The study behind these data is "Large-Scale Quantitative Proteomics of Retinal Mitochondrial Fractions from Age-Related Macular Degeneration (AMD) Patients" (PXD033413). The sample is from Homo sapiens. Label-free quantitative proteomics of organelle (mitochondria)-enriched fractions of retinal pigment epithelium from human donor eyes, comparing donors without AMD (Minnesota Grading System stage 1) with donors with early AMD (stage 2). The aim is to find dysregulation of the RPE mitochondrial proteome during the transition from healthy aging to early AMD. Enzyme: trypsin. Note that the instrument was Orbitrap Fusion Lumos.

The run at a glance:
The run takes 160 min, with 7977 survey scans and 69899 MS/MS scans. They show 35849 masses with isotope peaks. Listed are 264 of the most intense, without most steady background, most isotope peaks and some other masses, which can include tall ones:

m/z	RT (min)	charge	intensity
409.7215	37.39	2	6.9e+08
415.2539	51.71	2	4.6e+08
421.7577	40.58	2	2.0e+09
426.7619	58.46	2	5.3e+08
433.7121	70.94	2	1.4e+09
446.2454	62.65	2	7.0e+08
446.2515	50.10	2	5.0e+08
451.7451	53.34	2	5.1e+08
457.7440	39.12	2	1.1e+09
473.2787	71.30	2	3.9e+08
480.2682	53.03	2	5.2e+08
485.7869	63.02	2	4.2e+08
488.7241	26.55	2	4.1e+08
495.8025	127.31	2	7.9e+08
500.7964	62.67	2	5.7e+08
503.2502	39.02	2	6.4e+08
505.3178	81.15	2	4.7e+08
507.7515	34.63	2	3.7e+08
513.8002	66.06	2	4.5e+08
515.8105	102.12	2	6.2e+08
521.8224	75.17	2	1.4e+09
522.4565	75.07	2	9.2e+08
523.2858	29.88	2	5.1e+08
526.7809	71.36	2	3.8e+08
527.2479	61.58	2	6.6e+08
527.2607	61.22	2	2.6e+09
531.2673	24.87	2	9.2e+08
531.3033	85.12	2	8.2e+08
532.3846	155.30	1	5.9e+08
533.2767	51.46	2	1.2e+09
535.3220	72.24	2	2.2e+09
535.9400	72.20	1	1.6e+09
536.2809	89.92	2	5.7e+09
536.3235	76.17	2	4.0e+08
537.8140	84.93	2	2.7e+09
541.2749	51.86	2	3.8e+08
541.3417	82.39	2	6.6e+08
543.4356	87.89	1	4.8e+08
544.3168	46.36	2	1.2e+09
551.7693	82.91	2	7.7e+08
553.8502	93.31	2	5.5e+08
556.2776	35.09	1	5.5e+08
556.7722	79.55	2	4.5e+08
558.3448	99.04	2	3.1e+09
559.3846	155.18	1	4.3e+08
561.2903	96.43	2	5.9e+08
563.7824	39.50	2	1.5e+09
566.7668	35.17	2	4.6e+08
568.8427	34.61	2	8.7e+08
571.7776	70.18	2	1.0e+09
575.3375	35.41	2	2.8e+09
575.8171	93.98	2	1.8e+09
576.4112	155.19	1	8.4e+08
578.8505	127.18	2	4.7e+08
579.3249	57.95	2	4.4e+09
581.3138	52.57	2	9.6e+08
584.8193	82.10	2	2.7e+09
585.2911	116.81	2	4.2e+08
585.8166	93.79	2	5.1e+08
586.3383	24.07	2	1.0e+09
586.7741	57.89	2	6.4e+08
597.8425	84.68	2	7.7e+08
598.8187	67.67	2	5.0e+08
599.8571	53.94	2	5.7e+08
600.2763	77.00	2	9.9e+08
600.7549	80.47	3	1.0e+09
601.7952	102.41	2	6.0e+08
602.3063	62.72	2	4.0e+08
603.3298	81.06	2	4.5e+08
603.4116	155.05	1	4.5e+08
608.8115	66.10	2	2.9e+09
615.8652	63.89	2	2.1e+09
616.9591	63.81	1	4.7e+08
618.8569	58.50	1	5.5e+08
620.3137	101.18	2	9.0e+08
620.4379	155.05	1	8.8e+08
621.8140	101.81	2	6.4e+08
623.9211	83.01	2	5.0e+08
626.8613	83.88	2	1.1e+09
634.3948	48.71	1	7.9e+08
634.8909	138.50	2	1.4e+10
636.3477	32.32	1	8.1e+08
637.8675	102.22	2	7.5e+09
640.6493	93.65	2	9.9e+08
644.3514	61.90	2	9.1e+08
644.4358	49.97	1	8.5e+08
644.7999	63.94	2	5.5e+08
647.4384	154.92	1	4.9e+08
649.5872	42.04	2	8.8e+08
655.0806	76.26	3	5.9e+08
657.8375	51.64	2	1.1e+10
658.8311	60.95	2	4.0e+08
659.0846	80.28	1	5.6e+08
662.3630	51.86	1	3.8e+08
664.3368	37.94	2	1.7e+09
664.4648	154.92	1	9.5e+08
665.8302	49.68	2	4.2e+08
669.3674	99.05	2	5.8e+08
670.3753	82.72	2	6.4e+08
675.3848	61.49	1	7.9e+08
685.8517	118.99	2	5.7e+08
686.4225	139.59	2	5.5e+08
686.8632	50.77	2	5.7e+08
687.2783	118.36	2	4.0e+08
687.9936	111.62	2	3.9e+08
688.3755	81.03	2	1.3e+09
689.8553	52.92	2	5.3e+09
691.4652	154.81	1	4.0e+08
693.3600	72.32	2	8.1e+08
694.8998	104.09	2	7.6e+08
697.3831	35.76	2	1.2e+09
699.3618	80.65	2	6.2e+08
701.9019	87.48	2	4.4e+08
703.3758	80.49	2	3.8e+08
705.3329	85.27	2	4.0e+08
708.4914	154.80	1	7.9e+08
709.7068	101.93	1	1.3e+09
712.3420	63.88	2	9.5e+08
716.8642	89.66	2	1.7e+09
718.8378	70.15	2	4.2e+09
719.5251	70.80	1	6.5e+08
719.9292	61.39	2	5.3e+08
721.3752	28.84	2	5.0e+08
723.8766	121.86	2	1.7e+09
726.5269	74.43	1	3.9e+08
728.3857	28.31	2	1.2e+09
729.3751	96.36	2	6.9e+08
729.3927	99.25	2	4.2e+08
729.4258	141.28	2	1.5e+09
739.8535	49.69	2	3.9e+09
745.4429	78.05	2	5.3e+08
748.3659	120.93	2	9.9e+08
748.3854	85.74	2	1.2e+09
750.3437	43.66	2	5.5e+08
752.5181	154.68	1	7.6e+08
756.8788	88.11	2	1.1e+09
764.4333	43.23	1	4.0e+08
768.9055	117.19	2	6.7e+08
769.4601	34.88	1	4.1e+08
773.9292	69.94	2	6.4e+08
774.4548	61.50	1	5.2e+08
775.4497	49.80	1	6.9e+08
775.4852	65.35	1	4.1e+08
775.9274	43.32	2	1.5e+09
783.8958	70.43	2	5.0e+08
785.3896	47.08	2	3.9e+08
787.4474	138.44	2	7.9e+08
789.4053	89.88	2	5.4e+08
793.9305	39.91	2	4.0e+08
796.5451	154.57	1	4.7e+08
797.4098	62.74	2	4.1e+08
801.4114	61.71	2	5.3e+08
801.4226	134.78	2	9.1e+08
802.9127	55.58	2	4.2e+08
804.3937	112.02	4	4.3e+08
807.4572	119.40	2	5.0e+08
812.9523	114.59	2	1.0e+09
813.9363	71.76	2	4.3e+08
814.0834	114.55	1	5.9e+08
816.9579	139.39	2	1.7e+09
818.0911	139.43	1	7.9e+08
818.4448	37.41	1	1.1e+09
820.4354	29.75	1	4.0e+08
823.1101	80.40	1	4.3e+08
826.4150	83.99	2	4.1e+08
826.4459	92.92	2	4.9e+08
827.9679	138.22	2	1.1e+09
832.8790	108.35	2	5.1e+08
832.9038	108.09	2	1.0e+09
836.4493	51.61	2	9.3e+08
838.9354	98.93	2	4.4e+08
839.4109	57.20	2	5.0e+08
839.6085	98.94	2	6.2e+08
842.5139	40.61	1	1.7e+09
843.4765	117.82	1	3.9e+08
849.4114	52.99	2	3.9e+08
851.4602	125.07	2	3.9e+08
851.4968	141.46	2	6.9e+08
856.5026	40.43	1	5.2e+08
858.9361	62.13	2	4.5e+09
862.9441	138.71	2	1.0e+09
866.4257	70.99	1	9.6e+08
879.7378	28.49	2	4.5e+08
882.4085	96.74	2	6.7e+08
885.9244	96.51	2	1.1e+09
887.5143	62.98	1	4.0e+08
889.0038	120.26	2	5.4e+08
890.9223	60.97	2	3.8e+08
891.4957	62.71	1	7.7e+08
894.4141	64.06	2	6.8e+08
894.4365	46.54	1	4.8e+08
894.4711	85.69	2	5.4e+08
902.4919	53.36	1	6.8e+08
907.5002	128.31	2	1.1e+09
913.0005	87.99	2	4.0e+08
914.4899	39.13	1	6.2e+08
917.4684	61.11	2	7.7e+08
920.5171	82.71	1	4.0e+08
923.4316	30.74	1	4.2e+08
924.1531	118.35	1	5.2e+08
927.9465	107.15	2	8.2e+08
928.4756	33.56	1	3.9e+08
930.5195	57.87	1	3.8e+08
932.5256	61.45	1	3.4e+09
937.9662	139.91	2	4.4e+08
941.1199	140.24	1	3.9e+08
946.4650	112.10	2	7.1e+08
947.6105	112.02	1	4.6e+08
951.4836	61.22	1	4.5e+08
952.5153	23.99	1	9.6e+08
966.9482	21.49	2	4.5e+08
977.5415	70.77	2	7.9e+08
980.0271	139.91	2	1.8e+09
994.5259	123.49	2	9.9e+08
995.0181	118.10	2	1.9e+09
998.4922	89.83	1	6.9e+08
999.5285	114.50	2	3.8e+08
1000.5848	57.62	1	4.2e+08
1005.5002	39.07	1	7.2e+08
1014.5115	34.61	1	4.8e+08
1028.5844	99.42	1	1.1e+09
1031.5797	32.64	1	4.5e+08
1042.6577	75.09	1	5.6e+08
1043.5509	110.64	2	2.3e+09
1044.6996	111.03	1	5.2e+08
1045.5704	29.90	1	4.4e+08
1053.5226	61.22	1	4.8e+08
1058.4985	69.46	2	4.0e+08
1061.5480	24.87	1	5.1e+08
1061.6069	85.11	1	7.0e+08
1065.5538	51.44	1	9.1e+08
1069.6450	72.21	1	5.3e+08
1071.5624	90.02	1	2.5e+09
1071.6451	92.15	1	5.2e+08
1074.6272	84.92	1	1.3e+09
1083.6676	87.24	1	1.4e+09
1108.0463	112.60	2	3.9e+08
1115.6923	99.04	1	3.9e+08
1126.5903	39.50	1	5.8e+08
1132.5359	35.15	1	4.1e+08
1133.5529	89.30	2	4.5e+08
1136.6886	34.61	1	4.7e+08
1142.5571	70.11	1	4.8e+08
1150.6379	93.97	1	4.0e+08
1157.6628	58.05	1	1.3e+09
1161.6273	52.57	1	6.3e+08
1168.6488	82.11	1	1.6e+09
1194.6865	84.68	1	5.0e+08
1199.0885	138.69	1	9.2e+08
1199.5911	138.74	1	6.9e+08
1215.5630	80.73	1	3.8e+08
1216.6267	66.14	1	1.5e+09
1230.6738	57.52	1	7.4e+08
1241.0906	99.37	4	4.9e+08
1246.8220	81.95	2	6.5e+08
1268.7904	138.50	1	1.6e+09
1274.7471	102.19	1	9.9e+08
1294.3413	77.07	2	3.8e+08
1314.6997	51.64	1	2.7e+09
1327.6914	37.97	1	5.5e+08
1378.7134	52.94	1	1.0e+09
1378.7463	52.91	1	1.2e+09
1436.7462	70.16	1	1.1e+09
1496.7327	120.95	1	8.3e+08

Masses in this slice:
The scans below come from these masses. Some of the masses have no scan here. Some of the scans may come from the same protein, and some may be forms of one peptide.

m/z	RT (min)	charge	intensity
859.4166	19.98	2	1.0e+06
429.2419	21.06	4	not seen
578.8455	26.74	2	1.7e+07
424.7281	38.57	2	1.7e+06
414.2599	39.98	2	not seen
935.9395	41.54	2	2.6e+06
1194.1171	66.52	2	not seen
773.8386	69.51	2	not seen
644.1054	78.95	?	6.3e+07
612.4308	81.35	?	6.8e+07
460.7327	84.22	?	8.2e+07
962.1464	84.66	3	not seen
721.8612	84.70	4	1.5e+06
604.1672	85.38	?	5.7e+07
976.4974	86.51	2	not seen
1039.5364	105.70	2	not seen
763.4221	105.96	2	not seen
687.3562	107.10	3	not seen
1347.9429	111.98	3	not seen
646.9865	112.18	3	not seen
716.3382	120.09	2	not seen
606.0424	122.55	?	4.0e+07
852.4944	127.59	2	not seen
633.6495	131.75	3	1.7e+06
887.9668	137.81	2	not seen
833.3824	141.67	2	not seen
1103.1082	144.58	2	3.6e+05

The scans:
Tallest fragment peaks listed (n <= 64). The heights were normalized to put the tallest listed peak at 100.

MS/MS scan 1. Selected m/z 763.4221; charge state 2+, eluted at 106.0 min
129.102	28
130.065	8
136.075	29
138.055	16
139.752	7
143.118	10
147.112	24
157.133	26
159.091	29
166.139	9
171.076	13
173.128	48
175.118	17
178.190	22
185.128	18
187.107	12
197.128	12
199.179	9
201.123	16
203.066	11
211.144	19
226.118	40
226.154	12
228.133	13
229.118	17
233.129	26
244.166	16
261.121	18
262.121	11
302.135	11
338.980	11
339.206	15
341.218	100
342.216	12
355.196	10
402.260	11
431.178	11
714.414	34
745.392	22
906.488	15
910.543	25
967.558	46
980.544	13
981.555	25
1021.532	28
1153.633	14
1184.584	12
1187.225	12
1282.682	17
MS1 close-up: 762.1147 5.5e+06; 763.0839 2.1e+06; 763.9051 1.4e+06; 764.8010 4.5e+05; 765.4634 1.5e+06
Proposed sequence: ALSTWGPVPYLPPK (confidence 99%)
Annotation:
129.102	28 = y1-H2O+
130.065	8 = unknown
136.075	29 = imm(Y)
138.055	16 = unknown
139.752	7 = unknown
143.118	10 = unknown
147.112	24 = y1+
157.133	26 = a2+
159.091	29 = imm(W)
166.139	9 = unknown
171.076	13 = unknown
173.128	48 = unknown
175.118	17 = unknown
178.190	22 = unknown
185.128	18 = b2+
187.107	12 = unknown
197.128	12 = unknown
199.179	9 = unknown
201.123	16 = unknown
203.066	11 = unknown
211.144	19 = unknown
226.118	40 = unknown
226.154	12 = y2-H2O+
228.133	13 = unknown
229.118	17 = unknown
233.129	26 = unknown
244.166	16 = y2+
261.121	18 = unknown
262.121	11 = unknown
302.135	11 = unknown
338.980	11 = unknown
339.206	15 = unknown
341.218	100 = y3+
342.216	12 = unknown
355.196	10 = b4-H2O+
402.260	11 = unknown
431.178	11 = unknown
714.414	34 = y6+
745.392	22 = unknown
906.488	15 = unknown
910.543	25 = y8+
967.558	46 = y9+
980.544	13 = unknown
981.555	25 = unknown
1021.532	28 = unknown
1153.633	14 = y10+
1184.584	12 = unknown
1187.225	12 = unknown
1282.682	17 = b12+

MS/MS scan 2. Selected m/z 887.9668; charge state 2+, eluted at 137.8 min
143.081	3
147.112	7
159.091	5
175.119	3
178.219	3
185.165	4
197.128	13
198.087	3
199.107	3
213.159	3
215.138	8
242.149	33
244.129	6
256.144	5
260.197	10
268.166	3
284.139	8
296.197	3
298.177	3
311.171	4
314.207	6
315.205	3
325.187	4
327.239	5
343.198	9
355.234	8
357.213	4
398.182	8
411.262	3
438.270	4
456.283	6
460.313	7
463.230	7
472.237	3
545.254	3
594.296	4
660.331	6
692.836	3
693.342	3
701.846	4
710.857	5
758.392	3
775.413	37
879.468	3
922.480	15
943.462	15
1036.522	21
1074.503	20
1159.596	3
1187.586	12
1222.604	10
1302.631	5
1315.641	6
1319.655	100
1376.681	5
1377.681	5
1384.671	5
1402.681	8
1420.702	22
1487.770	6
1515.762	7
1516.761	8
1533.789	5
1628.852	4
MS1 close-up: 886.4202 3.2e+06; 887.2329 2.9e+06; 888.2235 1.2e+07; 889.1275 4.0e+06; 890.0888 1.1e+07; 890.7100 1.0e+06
Proposed sequence: AAVITPWNFPSAMITR (confidence 99%)
Annotation:
143.081	3 = b2+
147.112	7 = unknown
159.091	5 = imm(W)
175.119	3 = y1+
178.219	3 = unknown
185.165	4 = internal-VI-CO
197.128	13 = internal-IT-H2O
198.087	3 = unknown
199.107	3 = internal-TP
213.159	3 = internal-VI
215.138	8 = internal-IT
242.149	33 = b3+
244.129	6 = unknown
256.144	5 = internal-PW-CO
260.197	10 = unknown
268.166	3 = unknown
284.139	8 = internal-PW
296.197	3 = internal-VIT-H2O
298.177	3 = unknown
311.171	4 = unknown
314.207	6 = internal-VIT
315.205	3 = unknown
325.187	4 = unknown
327.239	5 = a4+
343.198	9 = unknown
355.234	8 = b4+
357.213	4 = unknown
398.182	8 = internal-PWN
411.262	3 = internal-VITP
438.270	4 = b5-H2O+
456.283	6 = b5+
460.313	7 = unknown
463.230	7 = unknown
472.237	3 = unknown
545.254	3 = internal-PWNF
594.296	4 = unknown
660.331	6 = y11++
692.836	3 = unknown
693.342	3 = unknown
701.846	4 = y12-H2O++
710.857	5 = y12++
758.392	3 = y7-NH3+
775.413	37 = y7+
879.468	3 = unknown
922.480	15 = y8+
943.462	15 = unknown
1036.522	21 = y9+
1074.503	20 = unknown
1159.596	3 = unknown
1187.586	12 = unknown
1222.604	10 = y10+
1302.631	5 = y11-NH3+
1315.641	6 = unknown
1319.655	100 = y11+
1376.681	5 = unknown
1377.681	5 = unknown
1384.671	5 = unknown
1402.681	8 = y12-H2O+
1420.702	22 = y12+
1487.770	6 = unknown
1515.762	7 = unknown
1516.761	8 = y13-NH3+
1533.789	5 = y13+
1628.852	4 = unknown

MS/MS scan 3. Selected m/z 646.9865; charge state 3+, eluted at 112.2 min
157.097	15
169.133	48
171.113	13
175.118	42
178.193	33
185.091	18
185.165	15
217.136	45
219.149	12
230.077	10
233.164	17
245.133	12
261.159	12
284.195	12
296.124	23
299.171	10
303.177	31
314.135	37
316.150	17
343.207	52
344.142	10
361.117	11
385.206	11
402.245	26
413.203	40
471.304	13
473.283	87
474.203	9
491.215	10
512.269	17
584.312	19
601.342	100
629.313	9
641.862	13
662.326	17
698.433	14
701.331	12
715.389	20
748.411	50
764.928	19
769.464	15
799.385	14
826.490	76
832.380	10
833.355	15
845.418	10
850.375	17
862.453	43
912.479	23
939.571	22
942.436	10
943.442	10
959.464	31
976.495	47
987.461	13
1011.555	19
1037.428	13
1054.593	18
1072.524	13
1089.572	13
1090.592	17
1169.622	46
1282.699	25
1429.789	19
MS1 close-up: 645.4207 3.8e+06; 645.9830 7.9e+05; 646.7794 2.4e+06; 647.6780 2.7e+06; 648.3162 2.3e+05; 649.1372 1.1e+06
Proposed sequence: LMNDFSAALNNFQAVQR (confidence 99%)
Annotation:
157.097	15 = unknown
169.133	48 = unknown
171.113	13 = unknown
175.118	42 = y1+
178.193	33 = unknown
185.091	18 = unknown
185.165	15 = unknown
217.136	45 = a2+
219.149	12 = unknown
230.077	10 = unknown
233.164	17 = unknown
245.133	12 = b2+
261.159	12 = unknown
284.195	12 = unknown
296.124	23 = unknown
299.171	10 = internal-ALN
303.177	31 = y2+
314.135	37 = unknown
316.150	17 = unknown
343.207	52 = unknown
344.142	10 = unknown
361.117	11 = internal-MND
385.206	11 = unknown
402.245	26 = y3+
413.203	40 = unknown
471.304	13 = unknown
473.283	87 = y4+
474.203	9 = b4+
491.215	10 = unknown
512.269	17 = unknown
584.312	19 = y5-NH3+
601.342	100 = y5+
629.313	9 = unknown
641.862	13 = unknown
662.326	17 = unknown
698.433	14 = unknown
701.331	12 = unknown
715.389	20 = unknown
748.411	50 = y6+
764.928	19 = unknown
769.464	15 = unknown
799.385	14 = unknown
826.490	76 = unknown
832.380	10 = unknown
833.355	15 = b8-NH3+
845.418	10 = unknown
850.375	17 = b8+
862.453	43 = y7+
912.479	23 = unknown
939.571	22 = unknown
942.436	10 = unknown
943.442	10 = unknown
959.464	31 = y8-NH3+
976.495	47 = y8+
987.461	13 = unknown
1011.555	19 = unknown
1037.428	13 = unknown
1054.593	18 = unknown
1072.524	13 = unknown
1089.572	13 = y9+
1090.592	17 = unknown
1169.622	46 = unknown
1282.699	25 = unknown
1429.789	19 = unknown

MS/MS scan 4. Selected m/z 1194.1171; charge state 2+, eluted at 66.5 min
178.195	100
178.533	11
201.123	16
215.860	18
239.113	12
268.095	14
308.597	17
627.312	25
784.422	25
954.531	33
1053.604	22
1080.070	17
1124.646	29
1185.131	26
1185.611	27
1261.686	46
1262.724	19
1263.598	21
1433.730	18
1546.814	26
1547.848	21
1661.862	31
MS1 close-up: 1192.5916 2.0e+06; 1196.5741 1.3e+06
Proposed sequence: EVAQQAVDADVHAVGISTLAAGHK (confidence 90%)
Annotation:
178.195	100 = unknown
178.533	11 = unknown
201.123	16 = a2+
215.860	18 = unknown
239.113	12 = unknown
268.095	14 = unknown
308.597	17 = unknown
627.312	25 = b6+
784.422	25 = y8+
954.531	33 = y10+
1053.604	22 = y11+
1080.070	17 = y22++
1124.646	29 = y12+
1185.131	26 = precursor-H2O++
1185.611	27 = precursor-NH3++
1261.686	46 = y13+
1262.724	19 = unknown
1263.598	21 = b12+
1433.730	18 = b14+
1546.814	26 = y16+
1547.848	21 = unknown
1661.862	31 = y17+

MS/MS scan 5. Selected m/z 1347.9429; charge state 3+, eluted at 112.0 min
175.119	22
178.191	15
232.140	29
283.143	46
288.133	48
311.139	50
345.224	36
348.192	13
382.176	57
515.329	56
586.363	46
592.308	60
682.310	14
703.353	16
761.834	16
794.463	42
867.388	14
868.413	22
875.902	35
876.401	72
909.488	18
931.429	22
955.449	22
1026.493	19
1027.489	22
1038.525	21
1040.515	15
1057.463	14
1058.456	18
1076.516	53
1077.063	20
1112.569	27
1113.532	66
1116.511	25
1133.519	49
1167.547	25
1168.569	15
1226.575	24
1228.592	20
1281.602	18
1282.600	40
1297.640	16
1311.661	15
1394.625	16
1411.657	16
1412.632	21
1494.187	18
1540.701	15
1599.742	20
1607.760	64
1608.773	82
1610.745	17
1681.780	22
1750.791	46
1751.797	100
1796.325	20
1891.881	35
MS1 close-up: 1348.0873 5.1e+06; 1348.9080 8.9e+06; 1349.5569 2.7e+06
Proposed sequence: ASFMGSTFNISLNKEEMEFQPNQEDEEDAHAGIIGR (confidence 90%)
Annotation:
175.119	22 = y1+
178.191	15 = unknown
232.140	29 = y2+
283.143	46 = unknown
288.133	48 = b3-H2O+
311.139	50 = unknown
345.224	36 = y3+
348.192	13 = unknown
382.176	57 = unknown
515.329	56 = y5+
586.363	46 = y6+
592.308	60 = unknown
682.310	14 = unknown
703.353	16 = unknown
761.834	16 = y14-NH3++
794.463	42 = y8+
867.388	14 = y16-NH3++
868.413	22 = unknown
875.902	35 = y16++
876.401	72 = y16++ iso1
909.488	18 = y9+
931.429	22 = unknown
955.449	22 = unknown
1026.493	19 = unknown
1027.489	22 = unknown
1038.525	21 = y10+
1040.515	15 = unknown
1057.463	14 = unknown
1058.456	18 = unknown
1076.516	53 = unknown
1077.063	20 = unknown
1112.569	27 = unknown
1113.532	66 = unknown
1116.511	25 = unknown
1133.519	49 = unknown
1167.547	25 = unknown
1168.569	15 = unknown
1226.575	24 = unknown
1228.592	20 = unknown
1281.602	18 = unknown
1282.600	40 = y12+
1297.640	16 = unknown
1311.661	15 = unknown
1394.625	16 = y13-NH3+
1411.657	16 = unknown
1412.632	21 = unknown
1494.187	18 = unknown
1540.701	15 = unknown
1599.742	20 = unknown
1607.760	64 = unknown
1608.773	82 = unknown
1610.745	17 = b15-NH3+
1681.780	22 = unknown
1750.791	46 = y16+
1751.797	100 = unknown
1796.325	20 = unknown
1891.881	35 = unknown

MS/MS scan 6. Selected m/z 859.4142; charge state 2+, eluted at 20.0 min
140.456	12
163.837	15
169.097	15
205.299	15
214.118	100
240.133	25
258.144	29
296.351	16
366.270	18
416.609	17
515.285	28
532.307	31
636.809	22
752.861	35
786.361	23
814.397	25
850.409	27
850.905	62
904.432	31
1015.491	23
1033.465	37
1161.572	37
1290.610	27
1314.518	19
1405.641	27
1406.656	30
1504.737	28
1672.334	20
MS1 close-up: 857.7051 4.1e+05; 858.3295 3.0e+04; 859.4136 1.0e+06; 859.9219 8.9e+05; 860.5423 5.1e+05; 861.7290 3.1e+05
Proposed sequence: VNVDEKEEQDQKEK (confidence 99%)
Annotation:
140.456	12 = unknown
163.837	15 = unknown
169.097	15 = unknown
205.299	15 = unknown
214.118	100 = b2+
240.133	25 = unknown
258.144	29 = y2-H2O+
296.351	16 = unknown
366.270	18 = unknown
416.609	17 = unknown
515.285	28 = y4-NH3+
532.307	31 = y4+
636.809	22 = y10-H2O++
752.861	35 = y12++
786.361	23 = b13++
814.397	25 = b7+
850.409	27 = precursor-H2O++
850.905	62 = precursor-NH3++
904.432	31 = y7+
1015.491	23 = unknown
1033.465	37 = y8+
1161.572	37 = y9+
1290.610	27 = y10+
1314.518	19 = unknown
1405.641	27 = y11+
1406.656	30 = y11+ iso1
1504.737	28 = unknown
1672.334	20 = unknown

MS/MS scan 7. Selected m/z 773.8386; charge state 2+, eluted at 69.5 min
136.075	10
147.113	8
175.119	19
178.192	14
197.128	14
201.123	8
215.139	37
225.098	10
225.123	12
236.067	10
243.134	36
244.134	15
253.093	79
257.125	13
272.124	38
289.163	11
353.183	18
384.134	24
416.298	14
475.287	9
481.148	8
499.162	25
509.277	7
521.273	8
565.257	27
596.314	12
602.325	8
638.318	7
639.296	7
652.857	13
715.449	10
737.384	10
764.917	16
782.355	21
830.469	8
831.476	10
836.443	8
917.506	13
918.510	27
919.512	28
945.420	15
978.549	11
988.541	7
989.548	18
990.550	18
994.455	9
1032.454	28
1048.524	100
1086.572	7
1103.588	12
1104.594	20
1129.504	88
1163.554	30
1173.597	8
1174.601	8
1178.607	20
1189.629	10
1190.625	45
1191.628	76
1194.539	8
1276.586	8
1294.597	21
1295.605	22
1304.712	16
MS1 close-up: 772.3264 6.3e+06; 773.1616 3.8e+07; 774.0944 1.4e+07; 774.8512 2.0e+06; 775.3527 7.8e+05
Proposed sequence: DHMDPYWALENR (confidence 99%)
Annotation:
136.075	10 = imm(Y)
147.113	8 = unknown
175.119	19 = y1+
178.192	14 = unknown
197.128	14 = unknown
201.123	8 = unknown
215.139	37 = unknown
225.098	10 = a2+
225.123	12 = unknown
236.067	10 = unknown
243.134	36 = unknown
244.134	15 = unknown
253.093	79 = b2+
257.125	13 = unknown
272.124	38 = unknown
289.163	11 = y2+
353.183	18 = unknown
384.134	24 = b3+
416.298	14 = unknown
475.287	9 = unknown
481.148	8 = b4-H2O+
499.162	25 = b4+
509.277	7 = unknown
521.273	8 = unknown
565.257	27 = unknown
596.314	12 = unknown
602.325	8 = y5+
638.318	7 = unknown
639.296	7 = y10-NH3++
652.857	13 = unknown
715.449	10 = unknown
737.384	10 = unknown
764.917	16 = unknown
782.355	21 = unknown
830.469	8 = unknown
831.476	10 = unknown
836.443	8 = unknown
917.506	13 = unknown
918.510	27 = unknown
919.512	28 = unknown
945.420	15 = unknown
978.549	11 = unknown
988.541	7 = unknown
989.548	18 = unknown
990.550	18 = unknown
994.455	9 = unknown
1032.454	28 = unknown
1048.524	100 = y8+
1086.572	7 = unknown
1103.588	12 = unknown
1104.594	20 = unknown
1129.504	88 = unknown
1163.554	30 = y9+
1173.597	8 = unknown
1174.601	8 = unknown
1178.607	20 = unknown
1189.629	10 = unknown
1190.625	45 = unknown
1191.628	76 = unknown
1194.539	8 = unknown
1276.586	8 = y10-H2O+
1294.597	21 = y10+
1295.605	22 = y10+ iso1
1304.712	16 = unknown
Apparently also in the isolation window: GDVFPSYTC[+57.0215]TC[+57.0215]LK (2+), giving y1+ 147.113, b3+ 272.124, y4+ 521.273, y6+ 782.355, y7+ 945.420, y8+ 1032.454, y9+ 1129.504

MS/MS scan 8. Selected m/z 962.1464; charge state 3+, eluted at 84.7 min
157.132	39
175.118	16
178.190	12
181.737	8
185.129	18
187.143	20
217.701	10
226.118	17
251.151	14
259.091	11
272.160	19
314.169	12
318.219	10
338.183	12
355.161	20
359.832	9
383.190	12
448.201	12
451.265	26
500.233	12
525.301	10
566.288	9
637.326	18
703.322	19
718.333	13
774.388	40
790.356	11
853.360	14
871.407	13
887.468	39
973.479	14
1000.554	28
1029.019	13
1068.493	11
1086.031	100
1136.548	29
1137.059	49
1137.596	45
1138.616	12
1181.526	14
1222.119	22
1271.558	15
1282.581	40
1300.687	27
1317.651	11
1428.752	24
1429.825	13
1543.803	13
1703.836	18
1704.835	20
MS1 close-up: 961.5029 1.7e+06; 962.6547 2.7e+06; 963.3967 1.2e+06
Proposed sequence: ALEEGLTPQEIC[+57.0215]DKYHIIHADIYR (confidence 99%)
Annotation:
157.132	39 = a2+
175.118	16 = y1+
178.190	12 = unknown
181.737	8 = unknown
185.129	18 = b2+
187.143	20 = unknown
217.701	10 = unknown
226.118	17 = internal-PQ
251.151	14 = internal-HI
259.091	11 = internal-EE
272.160	19 = internal-GLT
314.169	12 = b3+
318.219	10 = unknown
338.183	12 = y2+
355.161	20 = internal-PQE
359.832	9 = unknown
383.190	12 = unknown
448.201	12 = unknown
451.265	26 = y3+
500.233	12 = b5+
525.301	10 = unknown
566.288	9 = y4+
637.326	18 = y5+
703.322	19 = unknown
718.333	13 = unknown
774.388	40 = y6+
790.356	11 = unknown
853.360	14 = unknown
871.407	13 = unknown
887.468	39 = y7+
973.479	14 = y15++
1000.554	28 = y8+
1029.019	13 = y16-NH3++
1068.493	11 = unknown
1086.031	100 = y17++
1136.548	29 = y18++
1137.059	49 = y18++ iso1
1137.596	45 = y9+
1138.616	12 = unknown
1181.526	14 = unknown
1222.119	22 = unknown
1271.558	15 = unknown
1282.581	40 = unknown
1300.687	27 = y10+
1317.651	11 = unknown
1428.752	24 = y11+
1429.825	13 = unknown
1543.803	13 = y12+
1703.836	18 = y13+
1704.835	20 = y13+ iso1

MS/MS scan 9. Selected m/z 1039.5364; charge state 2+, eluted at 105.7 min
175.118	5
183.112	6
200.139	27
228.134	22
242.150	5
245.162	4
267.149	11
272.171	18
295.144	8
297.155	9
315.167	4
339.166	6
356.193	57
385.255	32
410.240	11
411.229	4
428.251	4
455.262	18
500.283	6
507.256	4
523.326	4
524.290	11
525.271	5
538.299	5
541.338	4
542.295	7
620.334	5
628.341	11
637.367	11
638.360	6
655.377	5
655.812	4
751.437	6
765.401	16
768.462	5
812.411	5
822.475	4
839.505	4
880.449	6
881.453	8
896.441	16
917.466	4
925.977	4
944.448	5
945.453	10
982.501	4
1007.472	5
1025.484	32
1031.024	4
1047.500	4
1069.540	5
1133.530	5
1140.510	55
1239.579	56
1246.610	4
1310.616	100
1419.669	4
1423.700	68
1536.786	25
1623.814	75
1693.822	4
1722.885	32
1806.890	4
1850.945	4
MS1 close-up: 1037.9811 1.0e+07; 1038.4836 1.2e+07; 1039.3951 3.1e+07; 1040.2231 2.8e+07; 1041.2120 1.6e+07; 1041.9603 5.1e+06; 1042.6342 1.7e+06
Proposed sequence: NLQVSLLAVDEMHQDLPR (confidence 99%)
Annotation:
175.118	5 = y1+
183.112	6 = unknown
200.139	27 = a2+
228.134	22 = b2+
242.150	5 = internal-LQ
245.162	4 = unknown
267.149	11 = unknown
272.171	18 = y2+
295.144	8 = unknown
297.155	9 = internal-QVS-H2O
315.167	4 = internal-QVS
339.166	6 = b3-NH3+
356.193	57 = b3+
385.255	32 = y3+
410.240	11 = unknown
411.229	4 = unknown
428.251	4 = internal-LQVS
455.262	18 = b4+
500.283	6 = y4+
507.256	4 = unknown
523.326	4 = unknown
524.290	11 = unknown
525.271	5 = b5-NH3+
538.299	5 = unknown
541.338	4 = unknown
542.295	7 = b5+
620.334	5 = unknown
628.341	11 = y5+
637.367	11 = b6-H2O+
638.360	6 = unknown
655.377	5 = b6+
655.812	4 = y11++
751.437	6 = b7-NH3+
765.401	16 = y6+
768.462	5 = b7+
812.411	5 = y14++
822.475	4 = b8-NH3+
839.505	4 = b8+
880.449	6 = unknown
881.453	8 = unknown
896.441	16 = y7+
917.466	4 = y16-NH3++
925.977	4 = y16++
944.448	5 = unknown
945.453	10 = unknown
982.501	4 = unknown
1007.472	5 = y8-H2O+
1025.484	32 = y8+
1031.024	4 = precursor-NH3++
1047.500	4 = unknown
1069.540	5 = unknown
1133.530	5 = unknown
1140.510	55 = y9+
1239.579	56 = y10+
1246.610	4 = unknown
1310.616	100 = y11+
1419.669	4 = unknown
1423.700	68 = y12+
1536.786	25 = y13+
1623.814	75 = y14+
1693.822	4 = b15+
1722.885	32 = y15+
1806.890	4 = b16+
1850.945	4 = y16+

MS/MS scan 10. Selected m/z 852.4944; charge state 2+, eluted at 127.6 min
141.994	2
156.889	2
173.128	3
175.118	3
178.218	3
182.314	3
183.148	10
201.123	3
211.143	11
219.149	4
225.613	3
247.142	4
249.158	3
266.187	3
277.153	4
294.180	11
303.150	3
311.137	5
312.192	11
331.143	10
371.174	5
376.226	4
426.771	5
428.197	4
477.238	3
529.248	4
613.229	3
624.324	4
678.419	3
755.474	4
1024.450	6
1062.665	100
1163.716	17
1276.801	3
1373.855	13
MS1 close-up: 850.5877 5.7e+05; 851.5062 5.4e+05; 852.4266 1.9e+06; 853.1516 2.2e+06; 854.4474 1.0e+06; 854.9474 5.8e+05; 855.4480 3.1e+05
Proposed sequence: IGC[+57.0215]PLTPLPPVSIAIR (confidence 90%)
Annotation:
141.994	2 = unknown
156.889	2 = unknown
173.128	3 = internal-SI-CO
175.118	3 = y1+
178.218	3 = unknown
182.314	3 = unknown
183.148	10 = internal-PL-CO
201.123	3 = internal-SI
211.143	11 = internal-PL
219.149	4 = unknown
225.613	3 = unknown
247.142	4 = unknown
249.158	3 = unknown
266.187	3 = unknown
277.153	4 = unknown
294.180	11 = internal-PPV
303.150	3 = a3+
311.137	5 = unknown
312.192	11 = internal-PLT
331.143	10 = b3+
371.174	5 = internal-C[+57.0215]PL
376.226	4 = unknown
426.771	5 = y8++
428.197	4 = b4+
477.238	3 = unknown
529.248	4 = unknown
613.229	3 = unknown
624.324	4 = b6-H2O+
678.419	3 = y13-H2O++
755.474	4 = y7+
1024.450	6 = unknown
1062.665	100 = y10+
1163.716	17 = y11+
1276.801	3 = y12+
1373.855	13 = y13+

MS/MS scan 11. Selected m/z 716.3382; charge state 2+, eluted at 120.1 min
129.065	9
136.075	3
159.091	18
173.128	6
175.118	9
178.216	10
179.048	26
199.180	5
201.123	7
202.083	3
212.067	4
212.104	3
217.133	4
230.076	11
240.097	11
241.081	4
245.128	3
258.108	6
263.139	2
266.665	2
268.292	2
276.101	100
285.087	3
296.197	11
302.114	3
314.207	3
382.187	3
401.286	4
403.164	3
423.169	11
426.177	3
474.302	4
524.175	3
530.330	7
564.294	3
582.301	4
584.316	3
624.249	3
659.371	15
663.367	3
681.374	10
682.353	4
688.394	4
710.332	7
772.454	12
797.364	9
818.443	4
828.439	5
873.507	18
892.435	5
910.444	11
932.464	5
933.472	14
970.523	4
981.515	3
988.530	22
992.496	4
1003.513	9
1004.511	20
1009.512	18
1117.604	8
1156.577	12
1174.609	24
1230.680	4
Proposed sequence: DNVPFHSLVFPC[+57.0215] (confidence 99%)
Annotation:
129.065	9 = unknown
136.075	3 = unknown
159.091	18 = unknown
173.128	6 = unknown
175.118	9 = unknown
178.216	10 = unknown
179.048	26 = y1+
199.180	5 = unknown
201.123	7 = unknown
202.083	3 = a2+
212.067	4 = b2-H2O+
212.104	3 = unknown
217.133	4 = unknown
230.076	11 = b2+
240.097	11 = unknown
241.081	4 = unknown
245.128	3 = unknown
258.108	6 = unknown
263.139	2 = unknown
266.665	2 = unknown
268.292	2 = unknown
276.101	100 = y2+
285.087	3 = unknown
296.197	11 = unknown
302.114	3 = unknown
314.207	3 = unknown
382.187	3 = internal-PFH
401.286	4 = unknown
403.164	3 = unknown
423.169	11 = y3+
426.177	3 = unknown
474.302	4 = unknown
524.175	3 = unknown
530.330	7 = unknown
564.294	3 = unknown
582.301	4 = internal-PFHSL
584.316	3 = unknown
624.249	3 = unknown
659.371	15 = unknown
663.367	3 = unknown
681.374	10 = internal-PFHSLV
682.353	4 = unknown
688.394	4 = unknown
710.332	7 = b6+
772.454	12 = unknown
797.364	9 = b7+
818.443	4 = unknown
828.439	5 = unknown
873.507	18 = unknown
892.435	5 = b8-H2O+
910.444	11 = b8+
932.464	5 = unknown
933.472	14 = unknown
970.523	4 = unknown
981.515	3 = a9+
988.530	22 = unknown
992.496	4 = b9-NH3+
1003.513	9 = unknown
1004.511	20 = unknown
1009.512	18 = b9+
1117.604	8 = unknown
1156.577	12 = b10+
1174.609	24 = unknown
1230.680	4 = unknown

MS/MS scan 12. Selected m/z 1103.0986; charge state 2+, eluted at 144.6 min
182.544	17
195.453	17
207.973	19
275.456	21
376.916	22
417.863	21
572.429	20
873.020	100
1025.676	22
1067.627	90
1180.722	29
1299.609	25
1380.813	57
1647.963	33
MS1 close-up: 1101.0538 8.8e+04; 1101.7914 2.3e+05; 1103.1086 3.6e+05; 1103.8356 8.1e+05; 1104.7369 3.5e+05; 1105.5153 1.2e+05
Proposed sequence: VDDMPPGISLLPDNILQVLR (confidence 90%)
Annotation:
182.544	17 = unknown
195.453	17 = unknown
207.973	19 = unknown
275.456	21 = unknown
376.916	22 = unknown
417.863	21 = unknown
572.429	20 = unknown
873.020	100 = y16++
1025.676	22 = unknown
1067.627	90 = y9+
1180.722	29 = y10+
1299.609	25 = unknown
1380.813	57 = y12+
1647.963	33 = y15+

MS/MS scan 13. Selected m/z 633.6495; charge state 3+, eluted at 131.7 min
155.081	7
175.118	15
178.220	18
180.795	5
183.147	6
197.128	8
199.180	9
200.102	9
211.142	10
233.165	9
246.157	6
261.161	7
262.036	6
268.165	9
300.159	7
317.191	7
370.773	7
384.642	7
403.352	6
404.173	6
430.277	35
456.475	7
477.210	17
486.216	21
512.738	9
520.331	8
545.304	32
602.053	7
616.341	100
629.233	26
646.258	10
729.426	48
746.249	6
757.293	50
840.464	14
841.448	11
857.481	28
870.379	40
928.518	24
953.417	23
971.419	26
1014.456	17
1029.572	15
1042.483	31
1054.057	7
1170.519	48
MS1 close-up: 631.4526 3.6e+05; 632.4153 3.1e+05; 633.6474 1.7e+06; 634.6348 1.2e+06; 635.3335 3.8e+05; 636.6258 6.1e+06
Proposed sequence: C[+39.9949]DRVDQLTAQLADLAAR (confidence 70%)
Annotation:
155.081	7 = unknown
175.118	15 = y1+
178.220	18 = unknown
180.795	5 = unknown
183.147	6 = unknown
197.128	8 = unknown
199.180	9 = unknown
200.102	9 = internal-AQ
211.142	10 = unknown
233.165	9 = unknown
246.157	6 = y2+
261.161	7 = unknown
262.036	6 = unknown
268.165	9 = unknown
300.159	7 = y6-NH3++
317.191	7 = y3+
370.773	7 = unknown
384.642	7 = unknown
403.352	6 = unknown
404.173	6 = unknown
430.277	35 = y4+
456.475	7 = unknown
477.210	17 = b8-H2O++
486.216	21 = b8++
512.738	9 = unknown
520.331	8 = unknown
545.304	32 = y5+
602.053	7 = unknown
616.341	100 = y6+
629.233	26 = b5+
646.258	10 = unknown
729.426	48 = y7+
746.249	6 = unknown
757.293	50 = b6+
840.464	14 = y8-NH3+
841.448	11 = unknown
857.481	28 = y8+
870.379	40 = b7+
928.518	24 = y9+
953.417	23 = b8-H2O+
971.419	26 = b8+
1014.456	17 = unknown
1029.572	15 = y10+
1042.483	31 = unknown
1054.057	7 = unknown
1170.519	48 = b10+

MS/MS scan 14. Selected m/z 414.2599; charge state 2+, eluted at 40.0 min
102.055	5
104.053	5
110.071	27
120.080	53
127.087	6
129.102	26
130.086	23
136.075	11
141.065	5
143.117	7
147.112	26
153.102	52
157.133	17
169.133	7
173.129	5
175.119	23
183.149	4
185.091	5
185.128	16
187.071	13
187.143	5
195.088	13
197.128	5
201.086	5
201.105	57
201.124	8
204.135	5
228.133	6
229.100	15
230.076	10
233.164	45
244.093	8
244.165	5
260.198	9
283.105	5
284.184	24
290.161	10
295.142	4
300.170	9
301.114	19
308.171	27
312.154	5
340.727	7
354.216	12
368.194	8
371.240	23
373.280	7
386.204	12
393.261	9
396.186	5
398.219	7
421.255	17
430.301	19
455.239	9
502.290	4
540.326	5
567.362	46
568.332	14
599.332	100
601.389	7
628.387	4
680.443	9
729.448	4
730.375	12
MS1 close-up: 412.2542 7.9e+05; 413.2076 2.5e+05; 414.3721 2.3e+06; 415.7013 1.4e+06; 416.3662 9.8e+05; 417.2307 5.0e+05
Proposed sequence: FIHGLIK (confidence 99%)
Annotation:
102.055	5 = unknown
104.053	5 = unknown
110.071	27 = imm(H)
120.080	53 = imm(F)
127.087	6 = unknown
129.102	26 = y1-H2O+
130.086	23 = y1-NH3+
136.075	11 = unknown
141.065	5 = unknown
143.117	7 = unknown
147.112	26 = y1+
153.102	52 = unknown
157.133	17 = unknown
169.133	7 = unknown
173.129	5 = unknown
175.119	23 = unknown
183.149	4 = unknown
185.091	5 = unknown
185.128	16 = unknown
187.071	13 = unknown
187.143	5 = unknown
195.088	13 = unknown
197.128	5 = unknown
201.086	5 = unknown
201.105	57 = unknown
201.124	8 = unknown
204.135	5 = unknown
228.133	6 = unknown
229.100	15 = unknown
230.076	10 = unknown
233.164	45 = a2+
244.093	8 = unknown
244.165	5 = unknown
260.198	9 = y2+
283.105	5 = unknown
284.184	24 = y5++
290.161	10 = unknown
295.142	4 = unknown
300.170	9 = unknown
301.114	19 = unknown
308.171	27 = internal-IHG
312.154	5 = unknown
340.727	7 = y6++
354.216	12 = unknown
368.194	8 = unknown
371.240	23 = unknown
373.280	7 = y3+
386.204	12 = unknown
393.261	9 = unknown
396.186	5 = unknown
398.219	7 = b3+
421.255	17 = internal-IHGL
430.301	19 = y4+
455.239	9 = b4+
502.290	4 = unknown
540.326	5 = unknown
567.362	46 = y5+
568.332	14 = unknown
599.332	100 = unknown
601.389	7 = unknown
628.387	4 = unknown
680.443	9 = y6+
729.448	4 = unknown
730.375	12 = unknown

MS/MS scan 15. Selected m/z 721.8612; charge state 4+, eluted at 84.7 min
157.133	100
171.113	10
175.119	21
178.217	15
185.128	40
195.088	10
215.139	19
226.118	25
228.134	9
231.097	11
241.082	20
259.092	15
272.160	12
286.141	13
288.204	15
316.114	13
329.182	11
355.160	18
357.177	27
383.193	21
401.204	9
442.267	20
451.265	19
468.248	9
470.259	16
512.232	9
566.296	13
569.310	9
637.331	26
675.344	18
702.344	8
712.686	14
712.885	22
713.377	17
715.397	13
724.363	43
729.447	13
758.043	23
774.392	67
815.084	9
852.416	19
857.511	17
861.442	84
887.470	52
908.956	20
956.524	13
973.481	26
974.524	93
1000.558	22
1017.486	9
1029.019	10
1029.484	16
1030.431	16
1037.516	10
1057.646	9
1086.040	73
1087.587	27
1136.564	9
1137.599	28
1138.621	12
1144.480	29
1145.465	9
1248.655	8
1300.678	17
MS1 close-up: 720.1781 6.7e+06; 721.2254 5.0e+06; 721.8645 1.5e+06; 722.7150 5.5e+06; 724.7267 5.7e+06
The same neutral mass as scan 8, at another charge and at about the same time. Recurring here: that scan's y6+, y7+, y8+, y9+, y10+, y15++, y17++ and y18++.
Proposed sequence: ALEEGLTPQEIC[+57.0215]DKYHIIHADIYR (confidence 99%)
Annotation:
157.133	100 = a2+
171.113	10 = unknown
175.119	21 = y1+
178.217	15 = unknown
185.128	40 = b2+
195.088	10 = unknown
215.139	19 = internal-LT
226.118	25 = internal-PQ
228.134	9 = unknown
231.097	11 = internal-EE-CO
241.082	20 = internal-EE-H2O
259.092	15 = internal-EE
272.160	12 = internal-GLT
286.141	13 = unknown
288.204	15 = unknown
316.114	13 = internal-EEG
329.182	11 = unknown
355.160	18 = internal-PQE
357.177	27 = unknown
383.193	21 = unknown
401.204	9 = internal-EGLT
442.267	20 = unknown
451.265	19 = y3+
468.248	9 = internal-PQEI
470.259	16 = unknown
512.232	9 = unknown
566.296	13 = y4+
569.310	9 = y9++
637.331	26 = y5+
675.344	18 = unknown
702.344	8 = unknown
712.686	14 = unknown
712.885	22 = unknown
713.377	17 = unknown
715.397	13 = unknown
724.363	43 = y17+++
729.447	13 = unknown
758.043	23 = y18+++
774.392	67 = y6+
815.084	9 = unknown
852.416	19 = y13++
857.511	17 = unknown
861.442	84 = unknown
887.470	52 = y7+
908.956	20 = y14++
956.524	13 = unknown
973.481	26 = y15++
974.524	93 = unknown
1000.558	22 = y8+
1017.486	9 = unknown
1029.019	10 = unknown
1029.484	16 = unknown
1030.431	16 = unknown
1037.516	10 = y16++
1057.646	9 = unknown
1086.040	73 = y17++
1087.587	27 = unknown
1136.564	9 = y18++
1137.599	28 = y9+
1138.621	12 = unknown
1144.480	29 = unknown
1145.465	9 = unknown
1248.655	8 = unknown
1300.678	17 = y10+
Apparently also in the isolation window: LGDAILSVNGTDLR (2+), giving b2+ 171.113, b3+ 286.141, y2+ 288.204, b4+ 357.177, b5+ 470.259, y6+ 675.344, y8+ 861.442, y9+ 974.524

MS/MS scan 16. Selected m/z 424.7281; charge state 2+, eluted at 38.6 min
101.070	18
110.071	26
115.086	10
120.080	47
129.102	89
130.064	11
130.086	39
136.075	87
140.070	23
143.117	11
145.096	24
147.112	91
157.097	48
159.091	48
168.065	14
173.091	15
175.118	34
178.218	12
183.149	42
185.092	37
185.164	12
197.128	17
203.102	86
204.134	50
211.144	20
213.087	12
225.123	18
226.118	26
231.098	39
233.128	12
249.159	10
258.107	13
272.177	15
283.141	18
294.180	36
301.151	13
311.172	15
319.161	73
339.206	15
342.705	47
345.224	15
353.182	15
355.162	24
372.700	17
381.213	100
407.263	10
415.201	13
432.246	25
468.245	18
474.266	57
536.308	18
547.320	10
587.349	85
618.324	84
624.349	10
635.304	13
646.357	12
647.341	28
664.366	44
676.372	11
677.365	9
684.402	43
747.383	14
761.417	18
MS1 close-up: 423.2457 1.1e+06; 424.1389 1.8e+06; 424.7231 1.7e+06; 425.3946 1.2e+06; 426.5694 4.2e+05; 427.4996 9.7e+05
Proposed sequence: SPQELFK (confidence 99%)
Annotation:
101.070	18 = imm(Q)
110.071	26 = unknown
115.086	10 = unknown
120.080	47 = imm(F)
129.102	89 = y1-H2O+
130.064	11 = unknown
130.086	39 = y1-NH3+
136.075	87 = unknown
140.070	23 = unknown
143.117	11 = unknown
145.096	24 = unknown
147.112	91 = y1+
157.097	48 = a2+
159.091	48 = unknown
168.065	14 = unknown
173.091	15 = unknown
175.118	34 = unknown
178.218	12 = unknown
183.149	42 = unknown
185.092	37 = b2+
185.164	12 = unknown
197.128	17 = unknown
203.102	86 = unknown
204.134	50 = unknown
211.144	20 = unknown
213.087	12 = unknown
225.123	18 = unknown
226.118	26 = unknown
231.098	39 = unknown
233.128	12 = unknown
249.159	10 = unknown
258.107	13 = unknown
272.177	15 = unknown
283.141	18 = unknown
294.180	36 = y2+
301.151	13 = unknown
311.172	15 = unknown
319.161	73 = unknown
339.206	15 = unknown
342.705	47 = unknown
345.224	15 = unknown
353.182	15 = unknown
355.162	24 = internal-PQE
372.700	17 = y6-NH3++
381.213	100 = y6++
407.263	10 = y3+
415.201	13 = unknown
432.246	25 = unknown
468.245	18 = internal-PQEL
474.266	57 = unknown
536.308	18 = y4+
547.320	10 = unknown
587.349	85 = unknown
618.324	84 = unknown
624.349	10 = unknown
635.304	13 = unknown
646.357	12 = y5-H2O+
647.341	28 = y5-NH3+
664.366	44 = y5+
676.372	11 = unknown
677.365	9 = unknown
684.402	43 = unknown
747.383	14 = unknown
761.417	18 = y6+

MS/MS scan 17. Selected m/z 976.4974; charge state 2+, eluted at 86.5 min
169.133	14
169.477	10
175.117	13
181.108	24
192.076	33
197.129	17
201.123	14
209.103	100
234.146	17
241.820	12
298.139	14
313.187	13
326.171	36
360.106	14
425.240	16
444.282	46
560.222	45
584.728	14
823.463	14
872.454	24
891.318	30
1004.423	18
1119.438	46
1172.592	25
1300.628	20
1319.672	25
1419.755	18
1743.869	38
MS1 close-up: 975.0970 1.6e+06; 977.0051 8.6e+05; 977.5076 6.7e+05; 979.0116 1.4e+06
Proposed sequence: AHPVEVFSFDLHEPLSK (confidence 90%)
Annotation:
169.133	14 = internal-PV-CO
169.477	10 = unknown
175.117	13 = unknown
181.108	24 = a2+
192.076	33 = unknown
197.129	17 = internal-PV
201.123	14 = internal-LS
209.103	100 = b2+
234.146	17 = y2+
241.820	12 = unknown
298.139	14 = unknown
313.187	13 = unknown
326.171	36 = internal-PVE
360.106	14 = unknown
425.240	16 = internal-PVEV
444.282	46 = y4+
560.222	45 = unknown
584.728	14 = unknown
823.463	14 = y7+
872.454	24 = y15++
891.318	30 = unknown
1004.423	18 = unknown
1119.438	46 = unknown
1172.592	25 = y10+
1300.628	20 = unknown
1319.672	25 = y11+
1419.755	18 = unknown
1743.869	38 = y15+

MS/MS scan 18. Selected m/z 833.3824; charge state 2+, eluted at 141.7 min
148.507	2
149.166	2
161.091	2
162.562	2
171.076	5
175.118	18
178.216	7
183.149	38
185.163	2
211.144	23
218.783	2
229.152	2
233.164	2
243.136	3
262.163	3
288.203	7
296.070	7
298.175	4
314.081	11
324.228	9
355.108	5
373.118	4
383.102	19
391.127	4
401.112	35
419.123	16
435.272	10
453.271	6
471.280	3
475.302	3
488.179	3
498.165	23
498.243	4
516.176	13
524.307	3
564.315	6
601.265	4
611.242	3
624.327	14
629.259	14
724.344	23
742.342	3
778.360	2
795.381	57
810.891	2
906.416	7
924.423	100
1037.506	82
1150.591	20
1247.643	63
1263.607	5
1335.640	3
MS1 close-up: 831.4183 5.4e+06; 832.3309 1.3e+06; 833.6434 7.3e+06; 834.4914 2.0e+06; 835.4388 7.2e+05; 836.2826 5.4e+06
Proposed sequence: C[+39.9949]STSPLLEAC[+57.0215]EFLR (confidence 70%)
Annotation:
148.507	2 = unknown
149.166	2 = unknown
161.091	2 = unknown
162.562	2 = unknown
171.076	5 = unknown
175.118	18 = y1+
178.216	7 = unknown
183.149	38 = internal-PL-CO
185.163	2 = unknown
211.144	23 = internal-PL
218.783	2 = unknown
229.152	2 = unknown
233.164	2 = unknown
243.136	3 = internal-LE
262.163	3 = unknown
288.203	7 = y2+
296.070	7 = unknown
298.175	4 = internal-SPL
314.081	11 = b3-H2O+
324.228	9 = internal-PLL
355.108	5 = unknown
373.118	4 = unknown
383.102	19 = unknown
391.127	4 = a4+
401.112	35 = b4-H2O+
419.123	16 = b4+
435.272	10 = y3+
453.271	6 = internal-PLLE
471.280	3 = unknown
475.302	3 = unknown
488.179	3 = a5+
498.165	23 = b5-H2O+
498.243	4 = unknown
516.176	13 = b5+
524.307	3 = internal-PLLEA
564.315	6 = y4+
601.265	4 = a6+
611.242	3 = unknown
624.327	14 = y10++
629.259	14 = b6+
724.344	23 = y5+
742.342	3 = b7+
778.360	2 = y6-NH3+
795.381	57 = y6+
810.891	2 = unknown
906.416	7 = y7-H2O+
924.423	100 = y7+
1037.506	82 = y8+
1150.591	20 = y9+
1247.643	63 = y10+
1263.607	5 = unknown
1335.640	3 = unknown

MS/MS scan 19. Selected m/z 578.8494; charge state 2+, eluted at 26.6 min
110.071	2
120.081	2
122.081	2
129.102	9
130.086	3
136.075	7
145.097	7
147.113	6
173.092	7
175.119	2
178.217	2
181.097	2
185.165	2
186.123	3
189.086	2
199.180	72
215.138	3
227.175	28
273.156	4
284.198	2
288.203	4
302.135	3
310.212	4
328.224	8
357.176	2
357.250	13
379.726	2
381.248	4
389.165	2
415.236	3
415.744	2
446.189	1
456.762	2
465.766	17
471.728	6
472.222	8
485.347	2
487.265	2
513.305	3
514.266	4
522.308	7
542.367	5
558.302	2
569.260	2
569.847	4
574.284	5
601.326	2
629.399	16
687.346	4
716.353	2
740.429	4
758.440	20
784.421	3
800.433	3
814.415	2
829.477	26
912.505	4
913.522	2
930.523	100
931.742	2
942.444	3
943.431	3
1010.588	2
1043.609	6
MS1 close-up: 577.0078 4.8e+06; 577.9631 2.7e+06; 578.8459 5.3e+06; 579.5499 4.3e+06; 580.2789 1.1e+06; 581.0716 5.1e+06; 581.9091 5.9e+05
Proposed sequence: IITAESGKPLK (confidence 99%)
Annotation:
110.071	2 = unknown
120.081	2 = unknown
122.081	2 = unknown
129.102	9 = y1-H2O+
130.086	3 = y1-NH3+
136.075	7 = unknown
145.097	7 = internal-TA-CO
147.113	6 = y1+
173.092	7 = internal-TA
175.119	2 = unknown
178.217	2 = unknown
181.097	2 = unknown
185.165	2 = unknown
186.123	3 = internal-GK
189.086	2 = unknown
199.180	72 = a2+
215.138	3 = internal-IT
227.175	28 = b2+
273.156	4 = internal-SGK
284.198	2 = unknown
288.203	4 = unknown
302.135	3 = internal-TAE
310.212	4 = b3-H2O+
328.224	8 = b3+
357.176	2 = unknown
357.250	13 = y3+
379.726	2 = y7++
381.248	4 = b4-H2O+
389.165	2 = internal-TAES
415.236	3 = unknown
415.744	2 = unknown
446.189	1 = unknown
456.762	2 = y9-H2O++
465.766	17 = y9++
471.728	6 = unknown
472.222	8 = unknown
485.347	2 = y4+
487.265	2 = unknown
513.305	3 = y10-H2O++
514.266	4 = unknown
522.308	7 = y10++
542.367	5 = y5+
558.302	2 = unknown
569.260	2 = unknown
569.847	4 = precursor-H2O++
574.284	5 = unknown
601.326	2 = unknown
629.399	16 = y6+
687.346	4 = unknown
716.353	2 = unknown
740.429	4 = y7-H2O+
758.440	20 = y7+
784.421	3 = unknown
800.433	3 = unknown
814.415	2 = unknown
829.477	26 = y8+
912.505	4 = unknown
913.522	2 = unknown
930.523	100 = y9+
931.742	2 = unknown
942.444	3 = unknown
943.431	3 = unknown
1010.588	2 = b10+
1043.609	6 = y10+

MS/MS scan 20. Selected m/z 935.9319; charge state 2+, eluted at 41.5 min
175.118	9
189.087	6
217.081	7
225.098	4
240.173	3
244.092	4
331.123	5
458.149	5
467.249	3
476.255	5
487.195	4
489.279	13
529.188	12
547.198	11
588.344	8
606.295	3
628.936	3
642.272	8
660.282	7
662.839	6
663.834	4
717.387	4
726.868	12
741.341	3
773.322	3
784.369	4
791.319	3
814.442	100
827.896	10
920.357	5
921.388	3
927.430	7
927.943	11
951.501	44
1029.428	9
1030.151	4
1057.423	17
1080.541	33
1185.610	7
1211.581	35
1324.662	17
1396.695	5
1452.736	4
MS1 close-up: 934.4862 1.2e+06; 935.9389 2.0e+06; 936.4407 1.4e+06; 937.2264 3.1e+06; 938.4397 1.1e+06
Proposed sequence: SESDGALMEHPEVSQVR (confidence 99%)
Annotation:
175.118	9 = y1+
189.087	6 = a2+
217.081	7 = b2+
225.098	4 = unknown
240.173	3 = unknown
244.092	4 = internal-DGA
331.123	5 = internal-SDGA
458.149	5 = b5-H2O+
467.249	3 = y8-H2O++
476.255	5 = y8++
487.195	4 = unknown
489.279	13 = y4+
529.188	12 = b6-H2O+
547.198	11 = b6+
588.344	8 = y5+
606.295	3 = y10++
628.936	3 = unknown
642.272	8 = b12++
660.282	7 = b7+
662.839	6 = y11++
663.834	4 = unknown
717.387	4 = y6+
726.868	12 = y13++
741.341	3 = unknown
773.322	3 = b8-H2O+
784.369	4 = y14++
791.319	3 = b8+
814.442	100 = y7+
827.896	10 = y15++
920.357	5 = b9+
921.388	3 = unknown
927.430	7 = precursor-NH3++
927.943	11 = unknown
951.501	44 = y8+
1029.428	9 = a10+
1030.151	4 = unknown
1057.423	17 = b10+
1080.541	33 = y9+
1185.610	7 = unknown
1211.581	35 = y10+
1324.662	17 = y11+
1396.695	5 = unknown
1452.736	4 = y13+

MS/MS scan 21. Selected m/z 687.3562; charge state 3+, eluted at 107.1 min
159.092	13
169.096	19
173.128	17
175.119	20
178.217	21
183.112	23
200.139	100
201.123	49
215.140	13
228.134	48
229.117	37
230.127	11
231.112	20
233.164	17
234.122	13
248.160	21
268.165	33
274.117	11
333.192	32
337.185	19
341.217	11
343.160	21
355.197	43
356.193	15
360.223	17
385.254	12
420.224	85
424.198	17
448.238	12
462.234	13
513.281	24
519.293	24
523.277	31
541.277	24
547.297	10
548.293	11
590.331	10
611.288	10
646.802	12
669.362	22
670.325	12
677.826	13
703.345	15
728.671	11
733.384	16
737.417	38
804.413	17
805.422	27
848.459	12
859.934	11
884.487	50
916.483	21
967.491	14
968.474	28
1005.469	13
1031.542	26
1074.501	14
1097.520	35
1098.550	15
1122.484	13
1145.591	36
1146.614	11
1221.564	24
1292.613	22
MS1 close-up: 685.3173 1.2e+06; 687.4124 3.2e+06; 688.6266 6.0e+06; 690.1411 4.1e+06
Proposed sequence: NLQVSLLAVD[-18.0106]EMHQDLPR (confidence 20%) / NLQVSLLAVDEMHQD[-18.0106]LPR (confidence 15%)
The peaks do not settle the modification site.
Annotation, assuming the first:
159.092	13 = unknown
169.096	19 = unknown
173.128	17 = unknown
175.119	20 = y1+
178.217	21 = unknown
183.112	23 = unknown
200.139	100 = a2+
201.123	49 = unknown
215.140	13 = unknown
228.134	48 = b2+
229.117	37 = unknown
230.127	11 = unknown
231.112	20 = unknown
233.164	17 = unknown
234.122	13 = unknown
248.160	21 = unknown
268.165	33 = unknown
274.117	11 = unknown
333.192	32 = unknown
337.185	19 = unknown
341.217	11 = internal-LQV
343.160	21 = unknown
355.197	43 = unknown
356.193	15 = b3+
360.223	17 = unknown
385.254	12 = y3+
420.224	85 = unknown
424.198	17 = unknown
448.238	12 = unknown
462.234	13 = unknown
513.281	24 = unknown
519.293	24 = unknown
523.277	31 = unknown
541.277	24 = unknown
547.297	10 = unknown
548.293	11 = unknown
590.331	10 = unknown
611.288	10 = y10++
646.802	12 = y11++
669.362	22 = unknown
670.325	12 = unknown
677.826	13 = unknown
703.345	15 = y12++
728.671	11 = unknown
733.384	16 = unknown
737.417	38 = unknown
804.413	17 = unknown
805.422	27 = unknown
848.459	12 = unknown
859.934	11 = unknown
884.487	50 = unknown
916.483	21 = unknown
967.491	14 = unknown
968.474	28 = unknown
1005.469	13 = unknown
1031.542	26 = unknown
1074.501	14 = unknown
1097.520	35 = unknown
1098.550	15 = unknown
1122.484	13 = y9+
1145.591	36 = unknown
1146.614	11 = b11-H2O+
1221.564	24 = y10+
1292.613	22 = y11+

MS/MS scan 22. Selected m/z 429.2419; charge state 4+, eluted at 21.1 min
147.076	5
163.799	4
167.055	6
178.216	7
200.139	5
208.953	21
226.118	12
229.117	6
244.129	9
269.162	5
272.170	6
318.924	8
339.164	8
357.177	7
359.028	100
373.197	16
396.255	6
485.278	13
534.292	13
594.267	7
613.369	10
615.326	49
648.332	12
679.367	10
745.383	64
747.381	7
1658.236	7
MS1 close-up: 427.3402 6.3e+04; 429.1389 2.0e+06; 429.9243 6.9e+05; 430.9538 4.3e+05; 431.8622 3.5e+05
Proposed sequence: IDKKPTSAKPSSTTPR (confidence 90%)
Annotation:
147.076	5 = unknown
163.799	4 = unknown
167.055	6 = unknown
178.216	7 = unknown
200.139	5 = internal-AK
208.953	21 = unknown
226.118	12 = unknown
229.117	6 = b2+
244.129	9 = internal-DK
269.162	5 = unknown
272.170	6 = y2+
318.924	8 = unknown
339.164	8 = unknown
357.177	7 = internal-PTSA
359.028	100 = unknown
373.197	16 = y7++
396.255	6 = unknown
485.278	13 = unknown
534.292	13 = y15+++
594.267	7 = unknown
613.369	10 = unknown
615.326	49 = y12++
648.332	12 = y6+
679.367	10 = y13++
745.383	64 = y7+
747.381	7 = unknown
1658.236	7 = unknown

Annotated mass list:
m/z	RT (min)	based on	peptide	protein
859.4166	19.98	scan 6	VNVDEKEEQDQKEK	NBEAL1
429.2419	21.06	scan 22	IDKKPTSAKPSSTTPR	MAP4
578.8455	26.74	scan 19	IITAESGKPLK	ALDH5A1
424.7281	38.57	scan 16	SPQELFK	NBEAL1
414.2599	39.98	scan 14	FIHGLIK	DHX30
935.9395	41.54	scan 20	SESDGALMEHPEVSQVR	BEST1
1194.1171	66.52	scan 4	EVAQQAVDADVHAVGISTLAAGHK	MMUT
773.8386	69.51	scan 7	DHMDPYWALENR	BEST1
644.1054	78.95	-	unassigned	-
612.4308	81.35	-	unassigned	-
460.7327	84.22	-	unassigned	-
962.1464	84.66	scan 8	ALEEGLTPQEIC[+57.0215]DKYHIIHADIYR	MARS1
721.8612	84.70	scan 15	ALEEGLTPQEIC[+57.0215]DKYHIIHADIYR	MARS1
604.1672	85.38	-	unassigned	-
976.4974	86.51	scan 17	AHPVEVFSFDLHEPLSK	TMEM175
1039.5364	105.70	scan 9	NLQVSLLAVDEMHQDLPR	BEST1
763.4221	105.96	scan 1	ALSTWGPVPYLPPK	BLTP1
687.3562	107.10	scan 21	NLQVSLLAVD[-18.0106]EMHQDLPR (only a guess)	BEST1, if the peptide is right
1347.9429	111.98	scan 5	ASFMGSTFNISLNKEEMEFQPNQEDEEDAHAGIIGR	BEST1
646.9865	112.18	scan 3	LMNDFSAALNNFQAVQR	STX12
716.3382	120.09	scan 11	DNVPFHSLVFPC[+57.0215]	MARS1
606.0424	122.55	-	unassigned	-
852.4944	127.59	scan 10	IGC[+57.0215]PLTPLPPVSIAIR	RAB3GAP1
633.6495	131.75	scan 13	C[+39.9949]DRVDQLTAQLADLAAR (uncertain)	VCL, if the peptide is right
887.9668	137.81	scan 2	AAVITPWNFPSAMITR	ALDH5A1
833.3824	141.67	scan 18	C[+39.9949]STSPLLEAC[+57.0215]EFLR (uncertain)	LTF, if the peptide is right
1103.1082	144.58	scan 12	VDDMPPGISLLPDNILQVLR	NBEAL1

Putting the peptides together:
- Scans 2 and 19: 2 peptides of Succinate-semialdehyde dehydrogenase, mitochondrial (ALDH5A1, P51649). These scans cover residues 141-151 and 198-213 of its 535 residues.
- Scans 5, 7, 9 and 20: 4 peptides of Bestrophin-1 (BEST1, O76090). These scans cover residues 314-331, 357-392, 517-533 and 569-580 of its 585 residues. Scan 21 may belong here too.
- Scans 6, 12 and 16: 3 peptides of Neurobeachin-like protein 1 (NBEAL1, Q6ZS30). These scans cover residues 49-68, 1874-1887 and 1993-1999 of its 2694 residues.
- Scans 8, 11 and 15: 2 peptides of Methionine--tRNA ligase, cytoplasmic (MARS1, P56192). These scans cover residues 322-345 and 555-566 of its 900 residues.